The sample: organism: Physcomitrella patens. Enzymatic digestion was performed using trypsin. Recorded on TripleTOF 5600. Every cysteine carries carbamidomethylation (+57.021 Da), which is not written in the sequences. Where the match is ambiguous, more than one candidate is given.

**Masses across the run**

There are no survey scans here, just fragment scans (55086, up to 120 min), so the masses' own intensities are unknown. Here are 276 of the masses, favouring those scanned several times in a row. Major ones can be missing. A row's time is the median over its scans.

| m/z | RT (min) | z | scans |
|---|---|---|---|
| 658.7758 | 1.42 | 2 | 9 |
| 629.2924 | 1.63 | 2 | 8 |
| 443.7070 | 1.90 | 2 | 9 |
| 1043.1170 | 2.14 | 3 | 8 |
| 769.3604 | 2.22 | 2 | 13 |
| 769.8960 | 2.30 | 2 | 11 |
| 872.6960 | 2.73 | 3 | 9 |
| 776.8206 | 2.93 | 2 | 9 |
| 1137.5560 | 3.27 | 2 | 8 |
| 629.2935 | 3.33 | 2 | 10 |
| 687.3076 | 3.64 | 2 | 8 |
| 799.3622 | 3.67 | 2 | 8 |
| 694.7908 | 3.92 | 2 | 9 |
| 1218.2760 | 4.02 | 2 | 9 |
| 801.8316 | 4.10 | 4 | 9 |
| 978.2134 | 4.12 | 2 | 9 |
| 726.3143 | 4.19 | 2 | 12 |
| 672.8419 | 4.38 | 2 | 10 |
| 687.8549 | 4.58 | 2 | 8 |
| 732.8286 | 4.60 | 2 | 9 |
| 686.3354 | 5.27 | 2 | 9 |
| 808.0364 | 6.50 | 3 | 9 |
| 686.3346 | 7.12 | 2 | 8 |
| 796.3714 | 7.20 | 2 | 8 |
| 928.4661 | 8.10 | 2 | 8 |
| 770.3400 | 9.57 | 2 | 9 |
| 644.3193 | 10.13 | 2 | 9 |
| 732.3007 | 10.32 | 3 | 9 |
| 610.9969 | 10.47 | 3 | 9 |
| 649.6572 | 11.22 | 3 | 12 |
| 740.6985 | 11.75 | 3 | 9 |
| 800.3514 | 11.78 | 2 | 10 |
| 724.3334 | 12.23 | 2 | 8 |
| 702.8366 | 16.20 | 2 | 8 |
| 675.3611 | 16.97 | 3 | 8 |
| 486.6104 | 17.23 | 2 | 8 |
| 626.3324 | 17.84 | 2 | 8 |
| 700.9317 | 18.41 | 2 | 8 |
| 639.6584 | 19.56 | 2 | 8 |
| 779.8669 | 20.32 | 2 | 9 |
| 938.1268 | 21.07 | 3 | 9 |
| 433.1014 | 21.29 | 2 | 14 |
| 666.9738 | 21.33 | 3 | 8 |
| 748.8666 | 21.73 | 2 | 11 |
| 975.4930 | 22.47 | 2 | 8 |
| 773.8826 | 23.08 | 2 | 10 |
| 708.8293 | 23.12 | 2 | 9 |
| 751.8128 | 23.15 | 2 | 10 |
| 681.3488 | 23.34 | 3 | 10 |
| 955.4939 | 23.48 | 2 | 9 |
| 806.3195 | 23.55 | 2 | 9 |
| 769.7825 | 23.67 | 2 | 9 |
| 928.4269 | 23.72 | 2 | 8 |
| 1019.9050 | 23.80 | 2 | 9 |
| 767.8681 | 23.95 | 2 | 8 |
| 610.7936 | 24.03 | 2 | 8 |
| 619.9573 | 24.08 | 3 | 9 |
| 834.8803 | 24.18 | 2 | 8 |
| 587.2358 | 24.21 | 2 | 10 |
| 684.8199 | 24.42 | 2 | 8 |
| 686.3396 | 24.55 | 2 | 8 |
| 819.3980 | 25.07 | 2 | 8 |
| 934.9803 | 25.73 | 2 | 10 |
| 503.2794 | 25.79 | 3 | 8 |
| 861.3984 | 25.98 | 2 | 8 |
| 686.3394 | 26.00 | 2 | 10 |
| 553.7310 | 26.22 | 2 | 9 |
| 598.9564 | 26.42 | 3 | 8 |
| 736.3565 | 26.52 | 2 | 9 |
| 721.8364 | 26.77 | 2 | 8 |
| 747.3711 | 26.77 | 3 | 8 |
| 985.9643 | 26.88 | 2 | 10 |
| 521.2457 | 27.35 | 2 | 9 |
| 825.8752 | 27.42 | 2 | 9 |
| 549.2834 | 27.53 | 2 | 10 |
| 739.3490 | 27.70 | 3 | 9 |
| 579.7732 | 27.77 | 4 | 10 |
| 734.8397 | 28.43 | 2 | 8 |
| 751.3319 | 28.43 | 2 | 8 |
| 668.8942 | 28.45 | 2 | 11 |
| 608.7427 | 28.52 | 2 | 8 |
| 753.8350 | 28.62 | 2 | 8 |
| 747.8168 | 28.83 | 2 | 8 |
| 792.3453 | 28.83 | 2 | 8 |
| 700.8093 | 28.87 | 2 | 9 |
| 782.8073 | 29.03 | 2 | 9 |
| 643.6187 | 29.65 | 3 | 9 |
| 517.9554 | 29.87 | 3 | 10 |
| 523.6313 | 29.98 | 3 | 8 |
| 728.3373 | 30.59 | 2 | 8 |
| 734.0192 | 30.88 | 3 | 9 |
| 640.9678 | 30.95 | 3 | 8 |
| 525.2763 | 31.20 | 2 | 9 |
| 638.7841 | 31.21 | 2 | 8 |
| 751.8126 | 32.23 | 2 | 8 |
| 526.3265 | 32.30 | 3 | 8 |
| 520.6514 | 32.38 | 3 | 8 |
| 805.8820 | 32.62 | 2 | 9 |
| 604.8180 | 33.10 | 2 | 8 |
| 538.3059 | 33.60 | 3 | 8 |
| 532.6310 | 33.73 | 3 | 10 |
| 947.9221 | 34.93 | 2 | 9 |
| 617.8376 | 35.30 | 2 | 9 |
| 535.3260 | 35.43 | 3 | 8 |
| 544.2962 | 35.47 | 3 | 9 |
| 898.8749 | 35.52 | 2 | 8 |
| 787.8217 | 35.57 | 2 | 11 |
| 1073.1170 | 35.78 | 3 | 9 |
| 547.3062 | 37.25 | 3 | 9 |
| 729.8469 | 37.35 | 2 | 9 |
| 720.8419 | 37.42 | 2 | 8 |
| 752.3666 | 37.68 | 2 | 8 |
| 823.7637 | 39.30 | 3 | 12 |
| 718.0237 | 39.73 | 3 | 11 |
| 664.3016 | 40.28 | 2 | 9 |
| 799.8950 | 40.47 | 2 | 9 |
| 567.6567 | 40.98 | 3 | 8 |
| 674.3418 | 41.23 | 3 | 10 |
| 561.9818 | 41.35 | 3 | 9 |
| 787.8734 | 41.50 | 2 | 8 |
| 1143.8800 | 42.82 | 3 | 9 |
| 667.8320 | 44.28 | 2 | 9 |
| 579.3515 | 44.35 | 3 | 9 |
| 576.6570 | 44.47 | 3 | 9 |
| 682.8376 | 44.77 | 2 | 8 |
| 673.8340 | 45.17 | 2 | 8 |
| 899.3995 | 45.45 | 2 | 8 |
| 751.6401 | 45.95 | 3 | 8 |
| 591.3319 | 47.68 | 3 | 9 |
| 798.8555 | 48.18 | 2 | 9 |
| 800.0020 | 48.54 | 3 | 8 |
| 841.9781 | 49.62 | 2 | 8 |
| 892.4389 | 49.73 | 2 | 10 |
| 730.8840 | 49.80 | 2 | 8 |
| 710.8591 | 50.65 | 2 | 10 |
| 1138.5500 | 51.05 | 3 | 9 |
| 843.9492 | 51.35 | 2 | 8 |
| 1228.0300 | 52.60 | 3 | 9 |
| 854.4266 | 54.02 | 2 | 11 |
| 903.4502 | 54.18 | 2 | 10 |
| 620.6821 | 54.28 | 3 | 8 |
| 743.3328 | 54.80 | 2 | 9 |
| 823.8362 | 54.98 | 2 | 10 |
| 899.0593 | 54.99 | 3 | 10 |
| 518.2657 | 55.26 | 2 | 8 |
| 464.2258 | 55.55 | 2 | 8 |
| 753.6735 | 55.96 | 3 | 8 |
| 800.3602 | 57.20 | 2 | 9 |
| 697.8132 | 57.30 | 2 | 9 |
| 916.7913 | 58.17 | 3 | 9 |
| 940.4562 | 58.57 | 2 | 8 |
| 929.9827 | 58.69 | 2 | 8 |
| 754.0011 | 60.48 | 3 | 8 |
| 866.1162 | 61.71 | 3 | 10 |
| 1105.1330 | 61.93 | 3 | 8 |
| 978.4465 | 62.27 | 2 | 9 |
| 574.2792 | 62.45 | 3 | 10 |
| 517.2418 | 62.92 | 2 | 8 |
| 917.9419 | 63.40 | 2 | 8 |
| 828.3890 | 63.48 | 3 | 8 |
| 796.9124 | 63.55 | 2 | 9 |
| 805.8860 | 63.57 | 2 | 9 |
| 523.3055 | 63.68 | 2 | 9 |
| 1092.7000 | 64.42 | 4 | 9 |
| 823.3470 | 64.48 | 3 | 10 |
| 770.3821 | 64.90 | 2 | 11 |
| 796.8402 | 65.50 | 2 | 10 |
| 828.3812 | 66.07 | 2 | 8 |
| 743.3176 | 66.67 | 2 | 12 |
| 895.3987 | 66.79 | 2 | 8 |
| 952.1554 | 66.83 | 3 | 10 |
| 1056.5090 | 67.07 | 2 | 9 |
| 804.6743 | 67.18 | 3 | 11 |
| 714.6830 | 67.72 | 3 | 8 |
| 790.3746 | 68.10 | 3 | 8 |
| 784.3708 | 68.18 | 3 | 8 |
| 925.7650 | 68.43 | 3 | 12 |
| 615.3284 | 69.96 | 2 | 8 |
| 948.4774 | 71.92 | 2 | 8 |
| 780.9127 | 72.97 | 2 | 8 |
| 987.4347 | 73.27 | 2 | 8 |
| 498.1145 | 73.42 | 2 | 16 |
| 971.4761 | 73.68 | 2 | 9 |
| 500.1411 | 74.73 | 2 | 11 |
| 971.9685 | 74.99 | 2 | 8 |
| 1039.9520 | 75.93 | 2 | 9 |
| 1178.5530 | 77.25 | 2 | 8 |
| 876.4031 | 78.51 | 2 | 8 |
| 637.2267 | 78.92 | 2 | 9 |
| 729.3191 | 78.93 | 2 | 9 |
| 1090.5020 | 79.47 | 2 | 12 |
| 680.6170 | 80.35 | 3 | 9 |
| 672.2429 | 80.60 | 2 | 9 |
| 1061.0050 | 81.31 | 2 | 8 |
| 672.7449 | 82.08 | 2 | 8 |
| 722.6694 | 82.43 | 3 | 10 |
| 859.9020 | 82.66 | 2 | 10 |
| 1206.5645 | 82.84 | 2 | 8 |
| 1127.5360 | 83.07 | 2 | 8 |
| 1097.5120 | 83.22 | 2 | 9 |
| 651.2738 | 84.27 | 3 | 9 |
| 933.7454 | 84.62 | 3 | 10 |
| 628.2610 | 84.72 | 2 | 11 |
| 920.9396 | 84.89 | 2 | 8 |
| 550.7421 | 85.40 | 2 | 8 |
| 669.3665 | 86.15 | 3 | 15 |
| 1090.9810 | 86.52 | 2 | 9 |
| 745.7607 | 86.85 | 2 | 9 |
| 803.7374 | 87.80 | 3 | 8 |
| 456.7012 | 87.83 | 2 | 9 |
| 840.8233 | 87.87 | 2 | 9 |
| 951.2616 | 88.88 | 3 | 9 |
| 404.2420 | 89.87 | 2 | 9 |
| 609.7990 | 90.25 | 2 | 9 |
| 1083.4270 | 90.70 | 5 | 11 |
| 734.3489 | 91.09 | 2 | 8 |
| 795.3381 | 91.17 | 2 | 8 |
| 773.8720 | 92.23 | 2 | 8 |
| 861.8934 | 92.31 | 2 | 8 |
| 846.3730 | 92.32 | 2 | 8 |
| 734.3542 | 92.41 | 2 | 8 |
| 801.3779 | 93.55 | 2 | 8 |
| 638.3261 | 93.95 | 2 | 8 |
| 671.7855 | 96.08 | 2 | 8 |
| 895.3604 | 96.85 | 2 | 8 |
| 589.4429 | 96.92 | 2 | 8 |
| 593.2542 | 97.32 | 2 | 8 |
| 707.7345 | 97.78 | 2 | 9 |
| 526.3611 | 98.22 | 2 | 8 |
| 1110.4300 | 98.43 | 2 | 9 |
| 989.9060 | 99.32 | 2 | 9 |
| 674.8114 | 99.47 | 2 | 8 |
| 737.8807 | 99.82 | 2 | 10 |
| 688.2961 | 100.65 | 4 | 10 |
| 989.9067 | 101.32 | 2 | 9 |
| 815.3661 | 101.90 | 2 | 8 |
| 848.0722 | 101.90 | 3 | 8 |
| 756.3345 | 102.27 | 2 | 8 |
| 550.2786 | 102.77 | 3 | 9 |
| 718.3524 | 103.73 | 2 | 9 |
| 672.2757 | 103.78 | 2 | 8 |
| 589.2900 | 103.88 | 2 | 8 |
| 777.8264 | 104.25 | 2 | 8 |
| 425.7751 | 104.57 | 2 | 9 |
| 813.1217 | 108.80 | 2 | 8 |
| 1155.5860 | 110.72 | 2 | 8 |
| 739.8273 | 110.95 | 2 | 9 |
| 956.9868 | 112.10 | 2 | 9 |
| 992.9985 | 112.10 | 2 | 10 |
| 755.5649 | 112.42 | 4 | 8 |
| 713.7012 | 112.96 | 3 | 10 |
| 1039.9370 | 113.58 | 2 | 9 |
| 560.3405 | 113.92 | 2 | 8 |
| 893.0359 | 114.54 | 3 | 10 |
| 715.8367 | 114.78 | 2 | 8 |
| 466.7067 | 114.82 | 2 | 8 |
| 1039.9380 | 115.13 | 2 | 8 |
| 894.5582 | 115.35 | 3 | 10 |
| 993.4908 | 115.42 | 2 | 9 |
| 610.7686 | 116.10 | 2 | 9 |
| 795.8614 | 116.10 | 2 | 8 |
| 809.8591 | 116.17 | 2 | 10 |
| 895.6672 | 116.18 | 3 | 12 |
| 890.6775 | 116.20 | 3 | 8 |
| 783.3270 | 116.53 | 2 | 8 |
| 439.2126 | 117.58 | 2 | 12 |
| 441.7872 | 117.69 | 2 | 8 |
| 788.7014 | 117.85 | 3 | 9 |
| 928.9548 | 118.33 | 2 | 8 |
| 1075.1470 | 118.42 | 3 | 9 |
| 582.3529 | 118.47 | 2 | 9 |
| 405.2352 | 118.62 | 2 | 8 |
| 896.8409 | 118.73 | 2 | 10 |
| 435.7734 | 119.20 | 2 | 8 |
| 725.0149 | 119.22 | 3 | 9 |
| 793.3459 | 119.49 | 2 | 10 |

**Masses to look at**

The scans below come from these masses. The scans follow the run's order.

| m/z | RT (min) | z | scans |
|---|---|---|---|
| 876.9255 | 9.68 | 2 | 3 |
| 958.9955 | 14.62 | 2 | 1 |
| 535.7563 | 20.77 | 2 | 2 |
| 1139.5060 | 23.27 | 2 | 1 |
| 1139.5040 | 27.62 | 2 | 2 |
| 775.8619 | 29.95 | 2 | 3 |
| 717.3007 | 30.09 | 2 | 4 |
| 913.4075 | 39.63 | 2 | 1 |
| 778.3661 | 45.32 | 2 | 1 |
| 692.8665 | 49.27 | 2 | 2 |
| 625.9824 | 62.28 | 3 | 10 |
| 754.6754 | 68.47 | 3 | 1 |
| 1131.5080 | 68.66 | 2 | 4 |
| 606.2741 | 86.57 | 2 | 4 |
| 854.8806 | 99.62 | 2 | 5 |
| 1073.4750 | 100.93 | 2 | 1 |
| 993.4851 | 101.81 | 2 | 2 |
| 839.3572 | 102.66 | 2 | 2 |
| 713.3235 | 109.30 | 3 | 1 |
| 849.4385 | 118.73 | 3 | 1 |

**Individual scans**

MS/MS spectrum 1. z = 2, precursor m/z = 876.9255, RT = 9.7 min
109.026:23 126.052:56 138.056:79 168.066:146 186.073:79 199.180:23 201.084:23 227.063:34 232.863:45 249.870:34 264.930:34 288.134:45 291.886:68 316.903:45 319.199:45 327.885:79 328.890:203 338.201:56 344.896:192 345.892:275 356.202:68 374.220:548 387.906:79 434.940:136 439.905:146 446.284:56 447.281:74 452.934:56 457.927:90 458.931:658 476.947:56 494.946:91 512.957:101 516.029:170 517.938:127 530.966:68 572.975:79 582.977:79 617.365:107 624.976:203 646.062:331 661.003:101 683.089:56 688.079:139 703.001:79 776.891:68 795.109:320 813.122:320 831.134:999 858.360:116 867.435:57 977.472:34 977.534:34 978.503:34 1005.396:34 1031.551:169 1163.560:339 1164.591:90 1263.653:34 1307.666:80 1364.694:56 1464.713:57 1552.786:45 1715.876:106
Fragment ions:
- 319.199: y3
- 617.365: y6
- 1031.551: y9
- 1307.666: y11
- 1552.786: y14
- 776.891: y14^2
- 201.084: b2
- 1005.396: b9-H2O
Interpretation: AETGSFEDWIGQITAK
Assignment confidence: possible

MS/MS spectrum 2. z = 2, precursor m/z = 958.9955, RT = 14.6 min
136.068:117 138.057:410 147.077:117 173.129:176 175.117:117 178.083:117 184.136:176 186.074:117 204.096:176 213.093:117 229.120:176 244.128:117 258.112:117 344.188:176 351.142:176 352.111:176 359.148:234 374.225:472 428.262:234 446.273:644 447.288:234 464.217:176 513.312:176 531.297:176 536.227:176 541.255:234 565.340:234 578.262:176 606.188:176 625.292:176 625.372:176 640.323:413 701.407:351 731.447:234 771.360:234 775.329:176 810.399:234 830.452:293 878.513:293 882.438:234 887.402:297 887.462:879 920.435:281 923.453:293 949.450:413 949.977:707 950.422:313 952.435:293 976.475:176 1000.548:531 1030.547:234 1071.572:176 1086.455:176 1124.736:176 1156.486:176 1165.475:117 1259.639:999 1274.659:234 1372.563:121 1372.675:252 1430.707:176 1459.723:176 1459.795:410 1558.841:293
Fragment ions:
- 175.117: y1
- 531.297: y4
- 701.407: y6
- 830.452: y7
- 887.462: y8
- 1000.548: y9
- 1071.572: y10
- 1259.639: y12
- 1459.795: y14
- 1558.841: y15
- 1030.547: b11
- 541.255: b6-H2O
- 640.323: b7-H2O
- 949.977: parent-H2O^2
Interpretation: DSGVVTVSTAIGEGLENLR
Assignment confidence: confident

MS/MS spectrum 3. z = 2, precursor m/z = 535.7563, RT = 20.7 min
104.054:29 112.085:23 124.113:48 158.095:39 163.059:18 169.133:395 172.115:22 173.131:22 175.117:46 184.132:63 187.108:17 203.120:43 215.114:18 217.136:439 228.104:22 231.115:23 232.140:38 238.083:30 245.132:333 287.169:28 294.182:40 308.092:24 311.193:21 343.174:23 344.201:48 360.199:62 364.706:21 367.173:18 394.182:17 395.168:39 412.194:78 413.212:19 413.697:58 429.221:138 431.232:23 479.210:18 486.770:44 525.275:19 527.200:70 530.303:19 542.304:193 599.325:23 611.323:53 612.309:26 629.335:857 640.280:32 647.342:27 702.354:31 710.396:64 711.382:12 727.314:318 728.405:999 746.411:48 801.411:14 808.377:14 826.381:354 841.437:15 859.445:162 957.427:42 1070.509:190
Fragment ions:
- 175.117: y1
- 232.140: y2
- 360.199: y3
- 527.200: y4
- 640.280: y5
- 727.314: y6
- 826.381: y7
- 413.697: y7^2
- 957.427: y8
- 479.210: y8^2
- 245.132: b2
- 344.201: b3
- 431.232: b4
- 158.095: y1-NH3
- 215.114: y2-NH3
- 343.174: y3-NH3
- 429.221: y4-H3PO4
- 542.304: y5-H3PO4
- 629.335: y6-H3PO4
- 728.405: y7-H3PO4
- 808.377: y7-H2O
- 364.706: y7-H3PO4^2
- 859.445: y8-H3PO4
- 217.136: a2
- 486.770: parent-H3PO4^2
- 1070.509: parent
- 187.108: VS internal
- 203.120: MV-CO internal
- 231.115: MV internal
- 104.054: imm M
Interpretation: LMVSLS(ph)QGR
Assignment confidence: confident

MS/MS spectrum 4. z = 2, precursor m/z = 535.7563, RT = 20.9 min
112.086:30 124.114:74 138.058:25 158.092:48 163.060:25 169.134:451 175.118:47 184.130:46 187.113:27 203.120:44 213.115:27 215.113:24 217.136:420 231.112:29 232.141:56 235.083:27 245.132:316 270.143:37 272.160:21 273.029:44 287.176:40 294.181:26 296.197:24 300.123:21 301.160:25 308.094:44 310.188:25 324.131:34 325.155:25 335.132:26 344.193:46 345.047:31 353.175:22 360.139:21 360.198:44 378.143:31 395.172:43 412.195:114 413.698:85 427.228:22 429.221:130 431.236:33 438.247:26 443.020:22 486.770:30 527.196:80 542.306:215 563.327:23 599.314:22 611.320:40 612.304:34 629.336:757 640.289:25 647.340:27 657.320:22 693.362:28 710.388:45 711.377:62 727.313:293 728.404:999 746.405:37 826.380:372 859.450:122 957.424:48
Same precursor as scan 3 and at about the same time. Recurring here: that scan's y2, y3, y4, y5, y6, y7, y7^2 and y8.
Fragment ions:
- 175.118: y1
- 232.141: y2
- 360.198: y3
- 527.196: y4
- 640.289: y5
- 727.313: y6
- 826.380: y7
- 413.698: y7^2
- 957.424: y8
- 245.132: b2
- 431.236: b4
- 158.092: y1-NH3
- 215.113: y2-NH3
- 429.221: y4-H3PO4
- 542.306: y5-H3PO4
- 629.336: y6-H3PO4
- 728.404: y7-H3PO4
- 859.450: y8-H3PO4
- 217.136: a2
- 486.770: parent-H3PO4^2
- 112.086: imm R-NH3
Interpretation: LMVSLS(ph)QGR
Assignment confidence: confident

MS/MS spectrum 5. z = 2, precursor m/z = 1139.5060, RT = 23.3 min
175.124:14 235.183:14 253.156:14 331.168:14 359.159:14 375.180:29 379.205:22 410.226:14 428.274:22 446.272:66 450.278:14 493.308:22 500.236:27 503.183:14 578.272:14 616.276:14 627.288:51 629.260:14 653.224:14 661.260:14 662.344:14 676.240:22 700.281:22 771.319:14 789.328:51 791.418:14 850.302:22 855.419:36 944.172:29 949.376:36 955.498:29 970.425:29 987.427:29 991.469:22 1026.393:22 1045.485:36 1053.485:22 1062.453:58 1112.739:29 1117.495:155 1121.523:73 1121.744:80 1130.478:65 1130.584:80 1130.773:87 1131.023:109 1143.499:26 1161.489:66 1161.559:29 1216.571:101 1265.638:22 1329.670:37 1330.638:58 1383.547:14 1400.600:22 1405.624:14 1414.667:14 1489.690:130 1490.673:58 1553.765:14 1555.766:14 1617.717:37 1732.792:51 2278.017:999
Fragment ions:
- 379.205: y3
- 627.288: y5
- 855.419: y7
- 970.425: y8
- 1117.495: y9
- 1216.571: y10
- 1329.670: y11
- 1489.690: y12
- 1617.717: y14
- 1732.792: y15
- 661.260: b6
- 789.328: b8
- 1062.453: b10
- 1161.489: b11
- 700.281: b7-H2O
- 771.319: b8-H2O
- 1143.499: b11-H2O
- 1130.478: parent-H2O^2
Interpretation: DLTSEDGACLVFDEVM(ox)TGFR
Assignment confidence: confident

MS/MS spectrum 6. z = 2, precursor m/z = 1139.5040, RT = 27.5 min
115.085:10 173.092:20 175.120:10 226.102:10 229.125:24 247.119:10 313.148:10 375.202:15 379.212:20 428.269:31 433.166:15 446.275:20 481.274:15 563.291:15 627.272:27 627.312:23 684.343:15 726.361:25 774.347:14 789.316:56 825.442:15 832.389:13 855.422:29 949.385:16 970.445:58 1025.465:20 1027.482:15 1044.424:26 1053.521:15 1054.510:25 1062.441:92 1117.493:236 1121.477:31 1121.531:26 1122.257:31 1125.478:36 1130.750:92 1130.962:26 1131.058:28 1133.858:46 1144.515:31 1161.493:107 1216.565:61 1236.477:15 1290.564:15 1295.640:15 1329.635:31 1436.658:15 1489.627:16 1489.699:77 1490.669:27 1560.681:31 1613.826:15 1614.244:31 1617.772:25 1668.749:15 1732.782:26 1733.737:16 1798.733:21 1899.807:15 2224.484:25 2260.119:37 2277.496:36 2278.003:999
Same precursor as scan 5, but 4 min later. The peaks in common include scan 5's b10, b11, y3, y8, y9, y10, y12 and y15.
Fragment ions:
- 175.120: y1
- 379.212: y3
- 726.361: y6
- 970.445: y8
- 1117.493: y9
- 1216.565: y10
- 1329.635: y11
- 1489.699: y12
- 1617.772: y14
- 1732.782: y15
- 1025.465: y18^2
- 789.316: b8
- 1062.441: b10
- 1161.493: b11
- 1798.733: b16
- 1899.807: b17
- 1044.424: b10-H2O
- 1290.564: b12-H2O
- 2278.003: parent
Interpretation: DLTSEDGACLVFDEVM(ox)TGFR
Assignment confidence: confident

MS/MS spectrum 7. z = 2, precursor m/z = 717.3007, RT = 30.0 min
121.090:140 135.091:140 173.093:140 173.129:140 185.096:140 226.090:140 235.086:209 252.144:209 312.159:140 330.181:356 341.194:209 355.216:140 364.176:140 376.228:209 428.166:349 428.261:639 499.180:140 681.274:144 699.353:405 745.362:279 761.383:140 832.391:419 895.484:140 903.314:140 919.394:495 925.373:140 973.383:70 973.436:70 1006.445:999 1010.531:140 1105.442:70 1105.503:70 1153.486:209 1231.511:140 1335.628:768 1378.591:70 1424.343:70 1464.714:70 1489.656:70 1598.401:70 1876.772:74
Fragment ions:
- 428.261: y4
- 745.362: y7
- 832.391: y8
- 919.394: y9
- 1006.445: y10
- 428.166: b3
- 364.176: y7-H2O^2
- 330.181: b3-H3PO4
- 312.159: DPV internal
Interpretation: S(ph)LFSSSDSDPVGR
Assignment confidence: likely

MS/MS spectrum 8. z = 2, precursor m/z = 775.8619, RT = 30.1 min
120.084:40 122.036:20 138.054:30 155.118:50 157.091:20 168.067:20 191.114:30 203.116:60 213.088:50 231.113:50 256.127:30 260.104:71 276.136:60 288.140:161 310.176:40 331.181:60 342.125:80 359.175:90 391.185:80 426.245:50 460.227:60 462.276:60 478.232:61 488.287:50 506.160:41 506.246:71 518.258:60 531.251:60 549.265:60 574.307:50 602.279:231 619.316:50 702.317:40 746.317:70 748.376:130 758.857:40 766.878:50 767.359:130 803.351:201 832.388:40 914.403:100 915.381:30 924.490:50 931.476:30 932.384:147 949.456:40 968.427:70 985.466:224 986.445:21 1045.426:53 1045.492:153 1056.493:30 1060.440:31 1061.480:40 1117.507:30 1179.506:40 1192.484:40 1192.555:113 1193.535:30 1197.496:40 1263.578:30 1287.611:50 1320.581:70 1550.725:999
Fragment ions:
- 602.279: y5
- 803.351: y8
- 932.384: y9
- 1045.492: y10
- 1192.555: y11
- 1263.578: y12
- 1320.581: y13
- 231.113: b2
- 288.140: b3
- 359.175: b4
- 506.246: b5
- 619.316: b6
- 748.376: b7
- 949.456: b10
- 914.403: y9-H2O
- 915.381: y9-NH3
- 331.181: a4
- 767.359: parent-NH3^2
- 1550.725: parent
- 276.136: GAF internal
Interpretation: VMGAFLEGGSPDENK
Assignment confidence: confident

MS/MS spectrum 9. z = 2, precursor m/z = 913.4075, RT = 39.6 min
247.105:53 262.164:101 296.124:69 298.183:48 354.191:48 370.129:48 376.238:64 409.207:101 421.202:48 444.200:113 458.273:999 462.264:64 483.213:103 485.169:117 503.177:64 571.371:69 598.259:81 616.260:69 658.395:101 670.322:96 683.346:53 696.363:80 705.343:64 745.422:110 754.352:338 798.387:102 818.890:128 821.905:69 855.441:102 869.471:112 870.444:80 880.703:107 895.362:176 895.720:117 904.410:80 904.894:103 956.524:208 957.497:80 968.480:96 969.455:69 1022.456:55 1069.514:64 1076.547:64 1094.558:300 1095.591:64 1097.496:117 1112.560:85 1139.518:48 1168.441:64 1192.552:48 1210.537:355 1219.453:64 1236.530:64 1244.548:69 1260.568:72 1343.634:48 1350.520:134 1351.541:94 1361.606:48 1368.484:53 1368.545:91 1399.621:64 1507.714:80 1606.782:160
Fragment ions:
- 458.273: y4
- 658.395: y6
- 745.422: y7
- 956.524: y9
- 1210.537: y11
- 1507.714: y14
- 754.352: y14^2
- 818.890: y15^2
- 503.177: b4
- 616.260: b5
- 1168.441: b10
- 1368.545: b12
- 1112.560: y11-H3PO4
- 1192.552: y11-H2O
- 485.169: b4-H2O
- 598.259: b5-H2O
- 1350.520: b12-H2O
- 904.410: parent-H2O^2
- 904.894: parent-NH3^2
Interpretation: (ac)-M(ox)EPSISS(ph)PNSSLPVSR
Assignment confidence: probable
Not ruled out: (ac)-M(ox)EPSIS(ph)SPNSSLPVSR, unlikely

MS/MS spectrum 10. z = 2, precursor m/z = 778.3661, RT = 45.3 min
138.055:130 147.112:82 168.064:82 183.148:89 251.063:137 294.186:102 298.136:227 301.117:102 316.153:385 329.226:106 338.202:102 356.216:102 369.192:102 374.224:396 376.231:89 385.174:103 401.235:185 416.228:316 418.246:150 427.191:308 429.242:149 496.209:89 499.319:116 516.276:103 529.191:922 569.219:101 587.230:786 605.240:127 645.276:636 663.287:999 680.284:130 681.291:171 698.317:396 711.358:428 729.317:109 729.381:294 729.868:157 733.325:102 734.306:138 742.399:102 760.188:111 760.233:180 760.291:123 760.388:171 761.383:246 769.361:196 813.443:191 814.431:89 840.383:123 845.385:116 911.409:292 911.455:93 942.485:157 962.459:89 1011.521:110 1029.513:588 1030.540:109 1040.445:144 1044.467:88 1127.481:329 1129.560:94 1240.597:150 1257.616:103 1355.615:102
Fragment ions:
- 147.112: y1
- 427.191: y3
- 840.383: y7
- 911.409: y8
- 1040.445: y9
- 1127.481: y10
- 1240.597: y11
- 1355.615: y12
- 316.153: b3
- 429.242: b4
- 516.276: b5
- 845.385: b8
- 1129.560: b11
- 499.319: y5-H3PO4
- 742.399: y7-H3PO4
- 813.443: y8-H3PO4
- 942.485: y9-H3PO4
- 1029.513: y10-H3PO4
- 1257.616: y12-H3PO4
- 298.136: b3-H2O
- 401.235: a4
- 729.381: parent-H3PO4^2
- 769.361: parent-H2O^2
Interpretation: LSDLSEAENGIS(ph)LK
Assignment confidence: confident

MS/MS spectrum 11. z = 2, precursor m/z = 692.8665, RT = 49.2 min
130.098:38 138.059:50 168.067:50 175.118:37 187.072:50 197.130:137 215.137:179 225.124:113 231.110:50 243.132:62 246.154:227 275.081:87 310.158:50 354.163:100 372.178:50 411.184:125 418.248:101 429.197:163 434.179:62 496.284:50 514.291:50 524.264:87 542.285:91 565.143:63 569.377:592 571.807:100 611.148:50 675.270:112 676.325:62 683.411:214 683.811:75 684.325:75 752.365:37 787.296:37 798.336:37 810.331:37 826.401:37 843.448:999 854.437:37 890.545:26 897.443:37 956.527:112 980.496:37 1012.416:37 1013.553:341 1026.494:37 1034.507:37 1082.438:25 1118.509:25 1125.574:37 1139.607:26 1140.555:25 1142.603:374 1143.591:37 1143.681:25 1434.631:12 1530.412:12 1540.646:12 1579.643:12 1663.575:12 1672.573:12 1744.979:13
Fragment ions:
- 175.118: y1
- 246.154: y2
- 569.377: y5
- 683.411: y6
- 843.448: y7
- 956.527: y8
- 1013.553: y9
- 1142.603: y10
- 571.807: y10^2
- 243.132: b2
- 372.178: b3
- 429.197: b4
- 542.285: b5
- 1026.494: b9
- 1125.574: y10-NH3
- 225.124: b2-H2O
- 354.163: b3-H2O
- 411.184: b4-H2O
- 524.264: b5-H2O
- 798.336: b7-H2O
- 215.137: a2
- 187.072: EG internal
- 275.081: CN internal
Interpretation: ELEGICNPIIAR
Assignment confidence: confident

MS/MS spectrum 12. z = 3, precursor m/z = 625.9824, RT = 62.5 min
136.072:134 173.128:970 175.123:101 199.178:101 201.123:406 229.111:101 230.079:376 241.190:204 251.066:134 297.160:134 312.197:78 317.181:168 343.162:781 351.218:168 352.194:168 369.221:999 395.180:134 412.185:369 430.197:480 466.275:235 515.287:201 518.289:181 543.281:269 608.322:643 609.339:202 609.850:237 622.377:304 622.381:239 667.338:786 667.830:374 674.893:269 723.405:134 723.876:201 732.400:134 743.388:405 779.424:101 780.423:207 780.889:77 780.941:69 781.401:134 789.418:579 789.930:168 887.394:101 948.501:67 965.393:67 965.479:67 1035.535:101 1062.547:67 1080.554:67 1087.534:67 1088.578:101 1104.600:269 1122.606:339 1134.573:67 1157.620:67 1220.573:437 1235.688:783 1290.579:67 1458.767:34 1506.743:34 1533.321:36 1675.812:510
Fragment ions:
- 369.221: y3
- 622.377: y5
- 1220.573: y11
- 667.338: y12^2
- 723.876: y13^2
- 781.401: y14^2
- 1675.812: y15
- 201.123: b2
- 430.197: b4
- 543.281: b5
- 743.388: b7
- 352.194: y3-NH3
- 518.289: y10-H3PO4^2
- 1122.606: y11-H3PO4
- 1235.688: y12-H3PO4
- 674.893: y13-H3PO4^2
- 732.400: y14-H3PO4^2
- 789.418: y15-H3PO4^2
- 297.160: b3-H2O
- 412.185: b4-H2O
- 173.128: a2
- 230.079: ND internal
- 343.162: LND internal
Interpretation: SLNDIISSGLSS(ph)PRPPR
Assignment confidence: likely
Not ruled out: SLNDIISSGLS(ph)SPRPPR, unlikely; SLNDIISS(ph)GLSSPRPPR, unlikely; SINDIISS(ph)GLSSPRPPR, unlikely

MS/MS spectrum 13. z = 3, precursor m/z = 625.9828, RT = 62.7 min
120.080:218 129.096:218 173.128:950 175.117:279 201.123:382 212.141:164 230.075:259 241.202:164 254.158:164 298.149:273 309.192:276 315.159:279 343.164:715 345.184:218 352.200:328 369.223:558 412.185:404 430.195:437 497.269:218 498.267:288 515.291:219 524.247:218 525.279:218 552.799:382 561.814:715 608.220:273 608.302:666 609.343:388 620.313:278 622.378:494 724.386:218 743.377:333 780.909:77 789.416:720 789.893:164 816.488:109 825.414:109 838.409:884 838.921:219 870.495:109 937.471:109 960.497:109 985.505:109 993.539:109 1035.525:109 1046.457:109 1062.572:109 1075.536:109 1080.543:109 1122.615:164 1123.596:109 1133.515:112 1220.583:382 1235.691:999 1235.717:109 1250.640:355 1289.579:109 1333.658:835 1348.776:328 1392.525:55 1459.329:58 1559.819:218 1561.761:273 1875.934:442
Fragment ions:
- 175.117: y1
- 369.223: y3
- 622.378: y5
- 1220.583: y11
- 1333.658: y12
- 1561.761: y14
- 838.409: y15^2
- 201.123: b2
- 430.195: b4
- 254.158: y2-H2O
- 352.200: y3-NH3
- 1122.615: y11-H3PO4
- 561.814: y11-H3PO4^2
- 1235.691: y12-H3PO4
- 1348.776: y13-H3PO4
- 789.416: y15-H3PO4^2
- 412.185: b4-H2O
- 173.128: a2
- 620.313: parent-NH3^3
- 1875.934: parent
- 230.075: ND internal
Interpretation: SLNDIISSGLSS(ph)PRPPR
Assignment confidence: likely
Not ruled out: SLNDIISSGLS(ph)SPRPPR, unlikely

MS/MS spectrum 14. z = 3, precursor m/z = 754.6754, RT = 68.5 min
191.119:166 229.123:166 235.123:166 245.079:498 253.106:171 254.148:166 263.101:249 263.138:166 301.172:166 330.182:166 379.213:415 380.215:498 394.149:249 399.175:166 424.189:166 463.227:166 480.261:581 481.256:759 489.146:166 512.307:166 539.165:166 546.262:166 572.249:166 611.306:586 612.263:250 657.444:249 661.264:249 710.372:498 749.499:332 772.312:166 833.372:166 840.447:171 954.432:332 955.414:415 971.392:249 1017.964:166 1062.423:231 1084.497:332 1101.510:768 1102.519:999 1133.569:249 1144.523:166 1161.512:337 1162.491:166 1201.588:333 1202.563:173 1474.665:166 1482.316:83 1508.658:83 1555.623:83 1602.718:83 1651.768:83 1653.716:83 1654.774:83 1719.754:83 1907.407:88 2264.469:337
Relative to scan 6, this peptide measures about 15.99 Da lighter. Recurring here: that scan's b10, b11 and y3. Shifted by that mass: scan 6's y6 to 710.372, y9 to 1101.510.
Fragment ions:
- 379.213: y3
- 480.261: y4
- 611.306: y5
- 710.372: y6
- 954.432: y8
- 1101.510: y9
- 229.123: b2
- 661.264: b6
- 1062.423: b10
- 1161.512: b11
- 463.227: y4-NH3
- 1084.497: y9-NH3
- 1102.519: y9 iso1
Interpretation: DLTSEDGACLVFDEVMTGFR
Assignment confidence: probable

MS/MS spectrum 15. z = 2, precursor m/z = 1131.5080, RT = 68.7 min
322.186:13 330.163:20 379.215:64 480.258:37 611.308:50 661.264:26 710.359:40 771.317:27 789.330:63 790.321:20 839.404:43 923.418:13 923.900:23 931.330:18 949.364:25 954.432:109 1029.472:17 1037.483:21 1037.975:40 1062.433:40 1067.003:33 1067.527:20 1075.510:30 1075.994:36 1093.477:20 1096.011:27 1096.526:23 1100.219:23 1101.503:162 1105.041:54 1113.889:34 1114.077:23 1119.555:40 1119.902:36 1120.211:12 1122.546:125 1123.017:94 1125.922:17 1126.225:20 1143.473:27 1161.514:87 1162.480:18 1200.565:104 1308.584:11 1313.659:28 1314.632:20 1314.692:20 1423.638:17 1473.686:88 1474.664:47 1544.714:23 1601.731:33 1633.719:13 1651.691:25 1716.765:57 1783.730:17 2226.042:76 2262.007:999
Same neutral mass as scan 14, in a different charge state and at about the same time. Recurring here: scan 14's b10, b11, y3, y4, y5, y6, y8 and y9.
Fragment ions:
- 322.186: y2
- 379.215: y3
- 480.258: y4
- 611.308: y5
- 710.359: y6
- 839.404: y7
- 954.432: y8
- 1101.503: y9
- 1200.565: y10
- 1313.659: y11
- 1473.686: y12
- 1544.714: y13
- 1601.731: y14
- 1716.765: y15
- 923.418: y16^2
- 330.163: b3
- 661.264: b6
- 789.330: b8
- 949.364: b9
- 1062.433: b10
- 1161.514: b11
- 1308.584: b12
- 1651.691: b15
- 771.317: b8-H2O
- 931.330: b9-H2O
- 1633.719: b15-H2O
- 2262.007: parent
Interpretation: DLTSEDGACLVFDEVMTGFR
Assignment confidence: confident

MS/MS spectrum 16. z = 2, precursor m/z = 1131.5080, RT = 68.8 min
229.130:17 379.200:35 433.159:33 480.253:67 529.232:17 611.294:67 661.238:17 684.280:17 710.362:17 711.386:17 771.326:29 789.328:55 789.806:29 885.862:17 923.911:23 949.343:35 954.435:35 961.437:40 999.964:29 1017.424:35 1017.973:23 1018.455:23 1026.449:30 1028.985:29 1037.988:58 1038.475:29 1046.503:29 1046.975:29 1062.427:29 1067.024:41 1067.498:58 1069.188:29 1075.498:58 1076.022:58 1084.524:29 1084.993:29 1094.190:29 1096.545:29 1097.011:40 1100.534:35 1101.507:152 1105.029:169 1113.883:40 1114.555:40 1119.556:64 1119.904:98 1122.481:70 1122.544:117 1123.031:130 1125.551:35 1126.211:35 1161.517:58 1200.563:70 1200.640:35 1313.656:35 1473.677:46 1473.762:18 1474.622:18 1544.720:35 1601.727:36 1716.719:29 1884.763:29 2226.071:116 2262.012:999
Same precursor as scan 15 and at about the same time. The peaks in common include scan 15's y6, y8, y9, y10, y11, y12, y13 and y14.
Fragment ions:
- 379.200: y3
- 480.253: y4
- 611.294: y5
- 710.362: y6
- 954.435: y8
- 1101.507: y9
- 1200.563: y10
- 1313.656: y11
- 1473.677: y12
- 1544.720: y13
- 1601.727: y14
- 789.328: b8
- 949.343: b9
- 1062.427: b10
- 1161.517: b11
- 771.326: b8-H2O
- 1122.481: parent-H2O^2
Interpretation: DLTSEDGACLVFDEVMTGFR
Assignment confidence: confident

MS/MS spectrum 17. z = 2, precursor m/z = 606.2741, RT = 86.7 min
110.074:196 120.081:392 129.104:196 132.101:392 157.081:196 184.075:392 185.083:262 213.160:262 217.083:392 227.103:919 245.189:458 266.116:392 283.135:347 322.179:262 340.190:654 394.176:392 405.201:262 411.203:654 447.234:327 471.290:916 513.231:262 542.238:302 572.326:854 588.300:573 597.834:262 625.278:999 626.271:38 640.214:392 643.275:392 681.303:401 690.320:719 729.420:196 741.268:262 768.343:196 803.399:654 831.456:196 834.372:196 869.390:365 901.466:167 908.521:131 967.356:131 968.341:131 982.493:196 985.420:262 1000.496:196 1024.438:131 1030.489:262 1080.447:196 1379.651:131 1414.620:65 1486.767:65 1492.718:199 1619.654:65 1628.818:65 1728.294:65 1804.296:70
Fragment ions:
- 132.101: y1
- 245.189: y2
- 471.290: y4
- 572.326: y5
- 640.214: b5
- 741.268: b6
- 967.356: b8
- 1080.447: b9
- 184.075: b2-H3PO4
- 283.135: b3-H3PO4
- 411.203: b4-H3PO4
- 542.238: b5-H3PO4
- 643.275: b6-H3PO4
- 869.390: b8-H3PO4
Interpretation: S(ph)NVQMTPELL
Assignment confidence: confident

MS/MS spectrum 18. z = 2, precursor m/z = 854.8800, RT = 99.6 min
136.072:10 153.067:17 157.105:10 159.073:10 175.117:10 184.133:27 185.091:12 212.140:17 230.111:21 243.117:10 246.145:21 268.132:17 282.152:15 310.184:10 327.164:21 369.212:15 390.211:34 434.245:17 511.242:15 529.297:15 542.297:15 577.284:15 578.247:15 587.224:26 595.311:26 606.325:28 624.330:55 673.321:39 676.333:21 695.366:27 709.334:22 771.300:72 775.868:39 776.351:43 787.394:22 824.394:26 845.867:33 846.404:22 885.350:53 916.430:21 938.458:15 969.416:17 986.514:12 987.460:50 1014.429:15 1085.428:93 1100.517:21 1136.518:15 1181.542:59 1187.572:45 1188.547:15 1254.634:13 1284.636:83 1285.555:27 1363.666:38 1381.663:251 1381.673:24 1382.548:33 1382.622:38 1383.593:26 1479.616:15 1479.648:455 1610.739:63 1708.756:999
Fragment ions:
- 175.117: y1
- 587.224: y5
- 771.300: y7
- 885.350: y8
- 1085.428: y10
- 1285.555: y12
- 1382.622: y13
- 1479.648: y14
- 230.111: b3
- 327.164: b4
- 511.242: b6
- 624.330: b7
- 695.366: b8
- 938.458: b10
- 673.321: y7-H3PO4
- 987.460: y10-H3PO4
- 1100.517: y11-H3PO4
- 1187.572: y12-H3PO4
- 1284.636: y13-H3PO4
- 1381.673: y14-H3PO4
- 606.325: b7-H2O
- 845.867: parent-H2O^2
- 1708.756: parent
- 369.212: PSIA internal
- 595.311: PPSIAE internal
Interpretation: SAAPPSIAENPSSSS(ph)AR
Assignment confidence: unlikely
Not ruled out: SAAPPSIAENPSSS(ph)SAR, unlikely; SAAPPSIAENPSS(ph)SSAR, unlikely; SAAPPSIAENPS(ph)SSSAR, unlikely

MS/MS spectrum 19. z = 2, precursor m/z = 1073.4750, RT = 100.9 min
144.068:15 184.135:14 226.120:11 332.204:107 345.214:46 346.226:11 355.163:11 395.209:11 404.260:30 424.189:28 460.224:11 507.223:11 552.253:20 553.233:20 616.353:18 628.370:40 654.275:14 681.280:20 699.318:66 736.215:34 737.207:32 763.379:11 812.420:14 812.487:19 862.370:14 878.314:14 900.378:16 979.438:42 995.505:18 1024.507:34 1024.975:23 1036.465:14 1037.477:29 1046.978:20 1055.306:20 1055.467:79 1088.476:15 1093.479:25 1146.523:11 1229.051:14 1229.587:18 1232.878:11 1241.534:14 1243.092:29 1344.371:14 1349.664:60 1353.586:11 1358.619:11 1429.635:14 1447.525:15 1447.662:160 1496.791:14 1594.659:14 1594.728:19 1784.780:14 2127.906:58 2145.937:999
Fragment ions:
- 345.214: y3
- 628.370: y6
- 979.438: y9
- 1036.465: y10
- 1093.479: y11
- 1447.662: y14
- 1594.728: y15
- 862.370: y16^2
- 552.253: b5
- 699.318: b6
- 995.505: y11-H3PO4
- 1349.664: y14-H3PO4
- 1429.635: y14-H2O
- 1024.507: parent-H3PO4^2
- 355.163: PQE internal
- 424.189: FFE internal
Interpretation: AGFFEFPQEGGSPS(ph)PSVTPK
Assignment confidence: possible
Not ruled out: AGFFEFPQEGGS(ph)PSPSVTPK, unlikely

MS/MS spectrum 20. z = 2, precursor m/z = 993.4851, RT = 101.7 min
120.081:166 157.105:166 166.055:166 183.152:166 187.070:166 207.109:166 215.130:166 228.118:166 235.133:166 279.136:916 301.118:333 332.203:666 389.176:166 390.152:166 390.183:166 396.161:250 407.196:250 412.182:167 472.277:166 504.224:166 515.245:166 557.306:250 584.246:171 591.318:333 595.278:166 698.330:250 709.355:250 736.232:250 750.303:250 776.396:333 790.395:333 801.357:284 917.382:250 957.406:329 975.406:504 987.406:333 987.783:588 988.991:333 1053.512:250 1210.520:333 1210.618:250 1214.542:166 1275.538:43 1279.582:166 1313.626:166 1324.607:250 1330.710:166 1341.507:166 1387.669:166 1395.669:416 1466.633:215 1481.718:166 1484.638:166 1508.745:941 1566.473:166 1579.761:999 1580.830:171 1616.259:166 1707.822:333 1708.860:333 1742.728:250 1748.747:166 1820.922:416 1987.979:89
Fragment ions:
- 166.055: y1
- 279.136: y2
- 407.196: y3
- 591.318: y5
- 776.396: y7
- 1324.607: b11
- 1395.669: b12
- 698.330: b12^2
- 1508.745: b13
- 1579.761: b14
- 790.395: b14^2
- 1707.822: b15
- 1820.922: b16
Interpretation: YHPEVELNEVNALAQLM(ox)
Assignment confidence: likely

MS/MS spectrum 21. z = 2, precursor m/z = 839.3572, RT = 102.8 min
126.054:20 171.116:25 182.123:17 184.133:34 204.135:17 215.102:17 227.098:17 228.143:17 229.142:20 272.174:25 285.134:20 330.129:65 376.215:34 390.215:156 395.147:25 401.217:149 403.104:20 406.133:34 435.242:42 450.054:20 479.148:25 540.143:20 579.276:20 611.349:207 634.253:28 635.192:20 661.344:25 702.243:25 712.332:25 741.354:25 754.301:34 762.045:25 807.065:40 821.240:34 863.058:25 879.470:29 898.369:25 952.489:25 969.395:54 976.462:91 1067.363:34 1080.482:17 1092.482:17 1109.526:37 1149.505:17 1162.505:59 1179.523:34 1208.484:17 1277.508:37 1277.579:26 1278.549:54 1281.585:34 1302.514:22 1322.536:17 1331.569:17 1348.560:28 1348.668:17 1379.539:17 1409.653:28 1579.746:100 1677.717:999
Fragment ions:
- 401.217: y3
- 611.349: y5
- 1092.482: y10
- 1322.536: y12
- 1379.539: y13
- 754.301: y15^2
- 171.116: b2
- 1067.363: b12
- 1277.508: b14
- 879.470: y9-H3PO4
- 1109.526: y11-H3PO4
- 1281.585: y13-H3PO4
- 1409.653: y15-H3PO4
- 898.369: b11-H3PO4
- 969.395: b12-H3PO4
- 1179.523: b14-H3PO4
- 1677.717: parent
Interpretation: VAGAGDDDGS(ph)AAPLPER
Assignment confidence: confident

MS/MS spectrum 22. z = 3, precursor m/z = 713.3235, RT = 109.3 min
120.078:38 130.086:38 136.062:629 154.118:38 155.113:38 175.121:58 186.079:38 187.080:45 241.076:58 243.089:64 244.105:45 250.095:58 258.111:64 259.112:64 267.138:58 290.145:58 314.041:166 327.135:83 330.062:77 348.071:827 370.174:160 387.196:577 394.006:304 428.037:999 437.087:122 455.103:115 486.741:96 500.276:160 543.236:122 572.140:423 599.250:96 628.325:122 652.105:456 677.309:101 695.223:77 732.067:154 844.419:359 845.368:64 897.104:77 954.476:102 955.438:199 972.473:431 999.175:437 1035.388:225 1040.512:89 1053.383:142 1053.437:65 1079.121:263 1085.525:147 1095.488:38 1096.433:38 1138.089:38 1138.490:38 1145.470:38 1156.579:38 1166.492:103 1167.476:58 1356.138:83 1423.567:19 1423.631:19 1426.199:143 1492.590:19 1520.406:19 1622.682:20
Fragment ions:
- 175.121: y1
- 290.145: y2
- 387.196: y3
- 500.276: y4
- 844.419: y7
- 972.473: y8
- 486.741: y8^2
- 1156.579: y10
- 1053.383: b9
- 1166.492: b10
- 1423.567: b12
- 370.174: y3-NH3
- 954.476: y8-H2O
- 955.438: b9-H3PO4
- 1035.388: b9-H2O
- 1492.590: b13-H2O
- 1138.490: a10
Interpretation: VDDQRS(ph)NSAIQESQIPDR
Assignment confidence: likely
Not ruled out: VDDQRSNS(ph)AIQESQIPDR, unlikely

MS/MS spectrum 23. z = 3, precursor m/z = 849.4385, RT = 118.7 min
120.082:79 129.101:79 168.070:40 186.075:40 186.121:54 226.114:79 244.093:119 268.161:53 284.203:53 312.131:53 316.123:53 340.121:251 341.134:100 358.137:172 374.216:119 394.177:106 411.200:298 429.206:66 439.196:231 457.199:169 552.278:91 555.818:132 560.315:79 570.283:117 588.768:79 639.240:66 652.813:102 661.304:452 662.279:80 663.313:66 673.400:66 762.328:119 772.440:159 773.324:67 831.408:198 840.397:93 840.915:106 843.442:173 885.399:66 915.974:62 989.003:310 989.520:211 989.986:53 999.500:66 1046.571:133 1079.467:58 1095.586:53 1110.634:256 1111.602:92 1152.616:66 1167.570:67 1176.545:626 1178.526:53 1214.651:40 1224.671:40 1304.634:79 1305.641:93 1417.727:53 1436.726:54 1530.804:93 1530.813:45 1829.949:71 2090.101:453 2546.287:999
Fragment ions:
- 661.304: y6
- 1079.467: y10
- 1176.545: y11
- 588.768: y11^2
- 1304.634: y12
- 652.813: y12^2
- 1417.727: y13
- 1530.804: y14
- 1829.949: y17
- 989.003: y18^2
- 2090.101: y19
- 244.093: b2
- 358.137: b3
- 457.199: b4
- 570.283: b5
- 843.442: b15^2
- 129.101: y1-H2O
- 340.121: b3-H2O
- 439.196: b4-H2O
- 552.278: b5-H2O
- 885.399: b8-H2O
- 1224.671: b11-H2O
- 429.206: a4
- 2546.287: parent
- 120.082: imm F
- 1305.641: y12 iso1
Interpretation: ENNVLFEGILLKPSMVTPGAECK
Assignment confidence: confident

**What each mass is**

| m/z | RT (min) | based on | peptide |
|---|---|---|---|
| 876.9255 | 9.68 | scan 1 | AETGSFEDWIGQITAK (only a guess) |
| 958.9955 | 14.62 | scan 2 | DSGVVTVSTAIGEGLENLR |
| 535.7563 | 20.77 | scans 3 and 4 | LMVSLS(ph)QGR |
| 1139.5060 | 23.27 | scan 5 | DLTSEDGACLVFDEVM(ox)TGFR |
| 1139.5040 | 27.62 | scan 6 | DLTSEDGACLVFDEVM(ox)TGFR |
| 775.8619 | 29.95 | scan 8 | VMGAFLEGGSPDENK |
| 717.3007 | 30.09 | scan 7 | S(ph)LFSSSDSDPVGR (uncertain) |
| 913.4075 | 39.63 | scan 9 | (ac)-M(ox)EPSISS(ph)PNSSLPVSR (site uncertain) |
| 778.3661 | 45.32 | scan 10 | LSDLSEAENGIS(ph)LK |
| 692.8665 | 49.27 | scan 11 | ELEGICNPIIAR |
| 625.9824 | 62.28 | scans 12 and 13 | SLNDIISSGLSS(ph)PRPPR (site uncertain) |
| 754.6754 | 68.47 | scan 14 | DLTSEDGACLVFDEVMTGFR |
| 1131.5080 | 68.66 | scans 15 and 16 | DLTSEDGACLVFDEVMTGFR |
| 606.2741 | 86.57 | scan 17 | S(ph)NVQMTPELL |
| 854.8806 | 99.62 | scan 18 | SAAPPSIAENPSSSS(ph)AR (site uncertain) |
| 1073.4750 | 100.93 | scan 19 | AGFFEFPQEGGSPS(ph)PSVTPK (site uncertain) |
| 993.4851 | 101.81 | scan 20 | YHPEVELNEVNALAQLM(ox) (uncertain) |
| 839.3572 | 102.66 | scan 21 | VAGAGDDDGS(ph)AAPLPER |
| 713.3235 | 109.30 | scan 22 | VDDQRS(ph)NSAIQESQIPDR (site uncertain) |
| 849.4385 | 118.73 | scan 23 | ENNVLFEGILLKPSMVTPGAECK |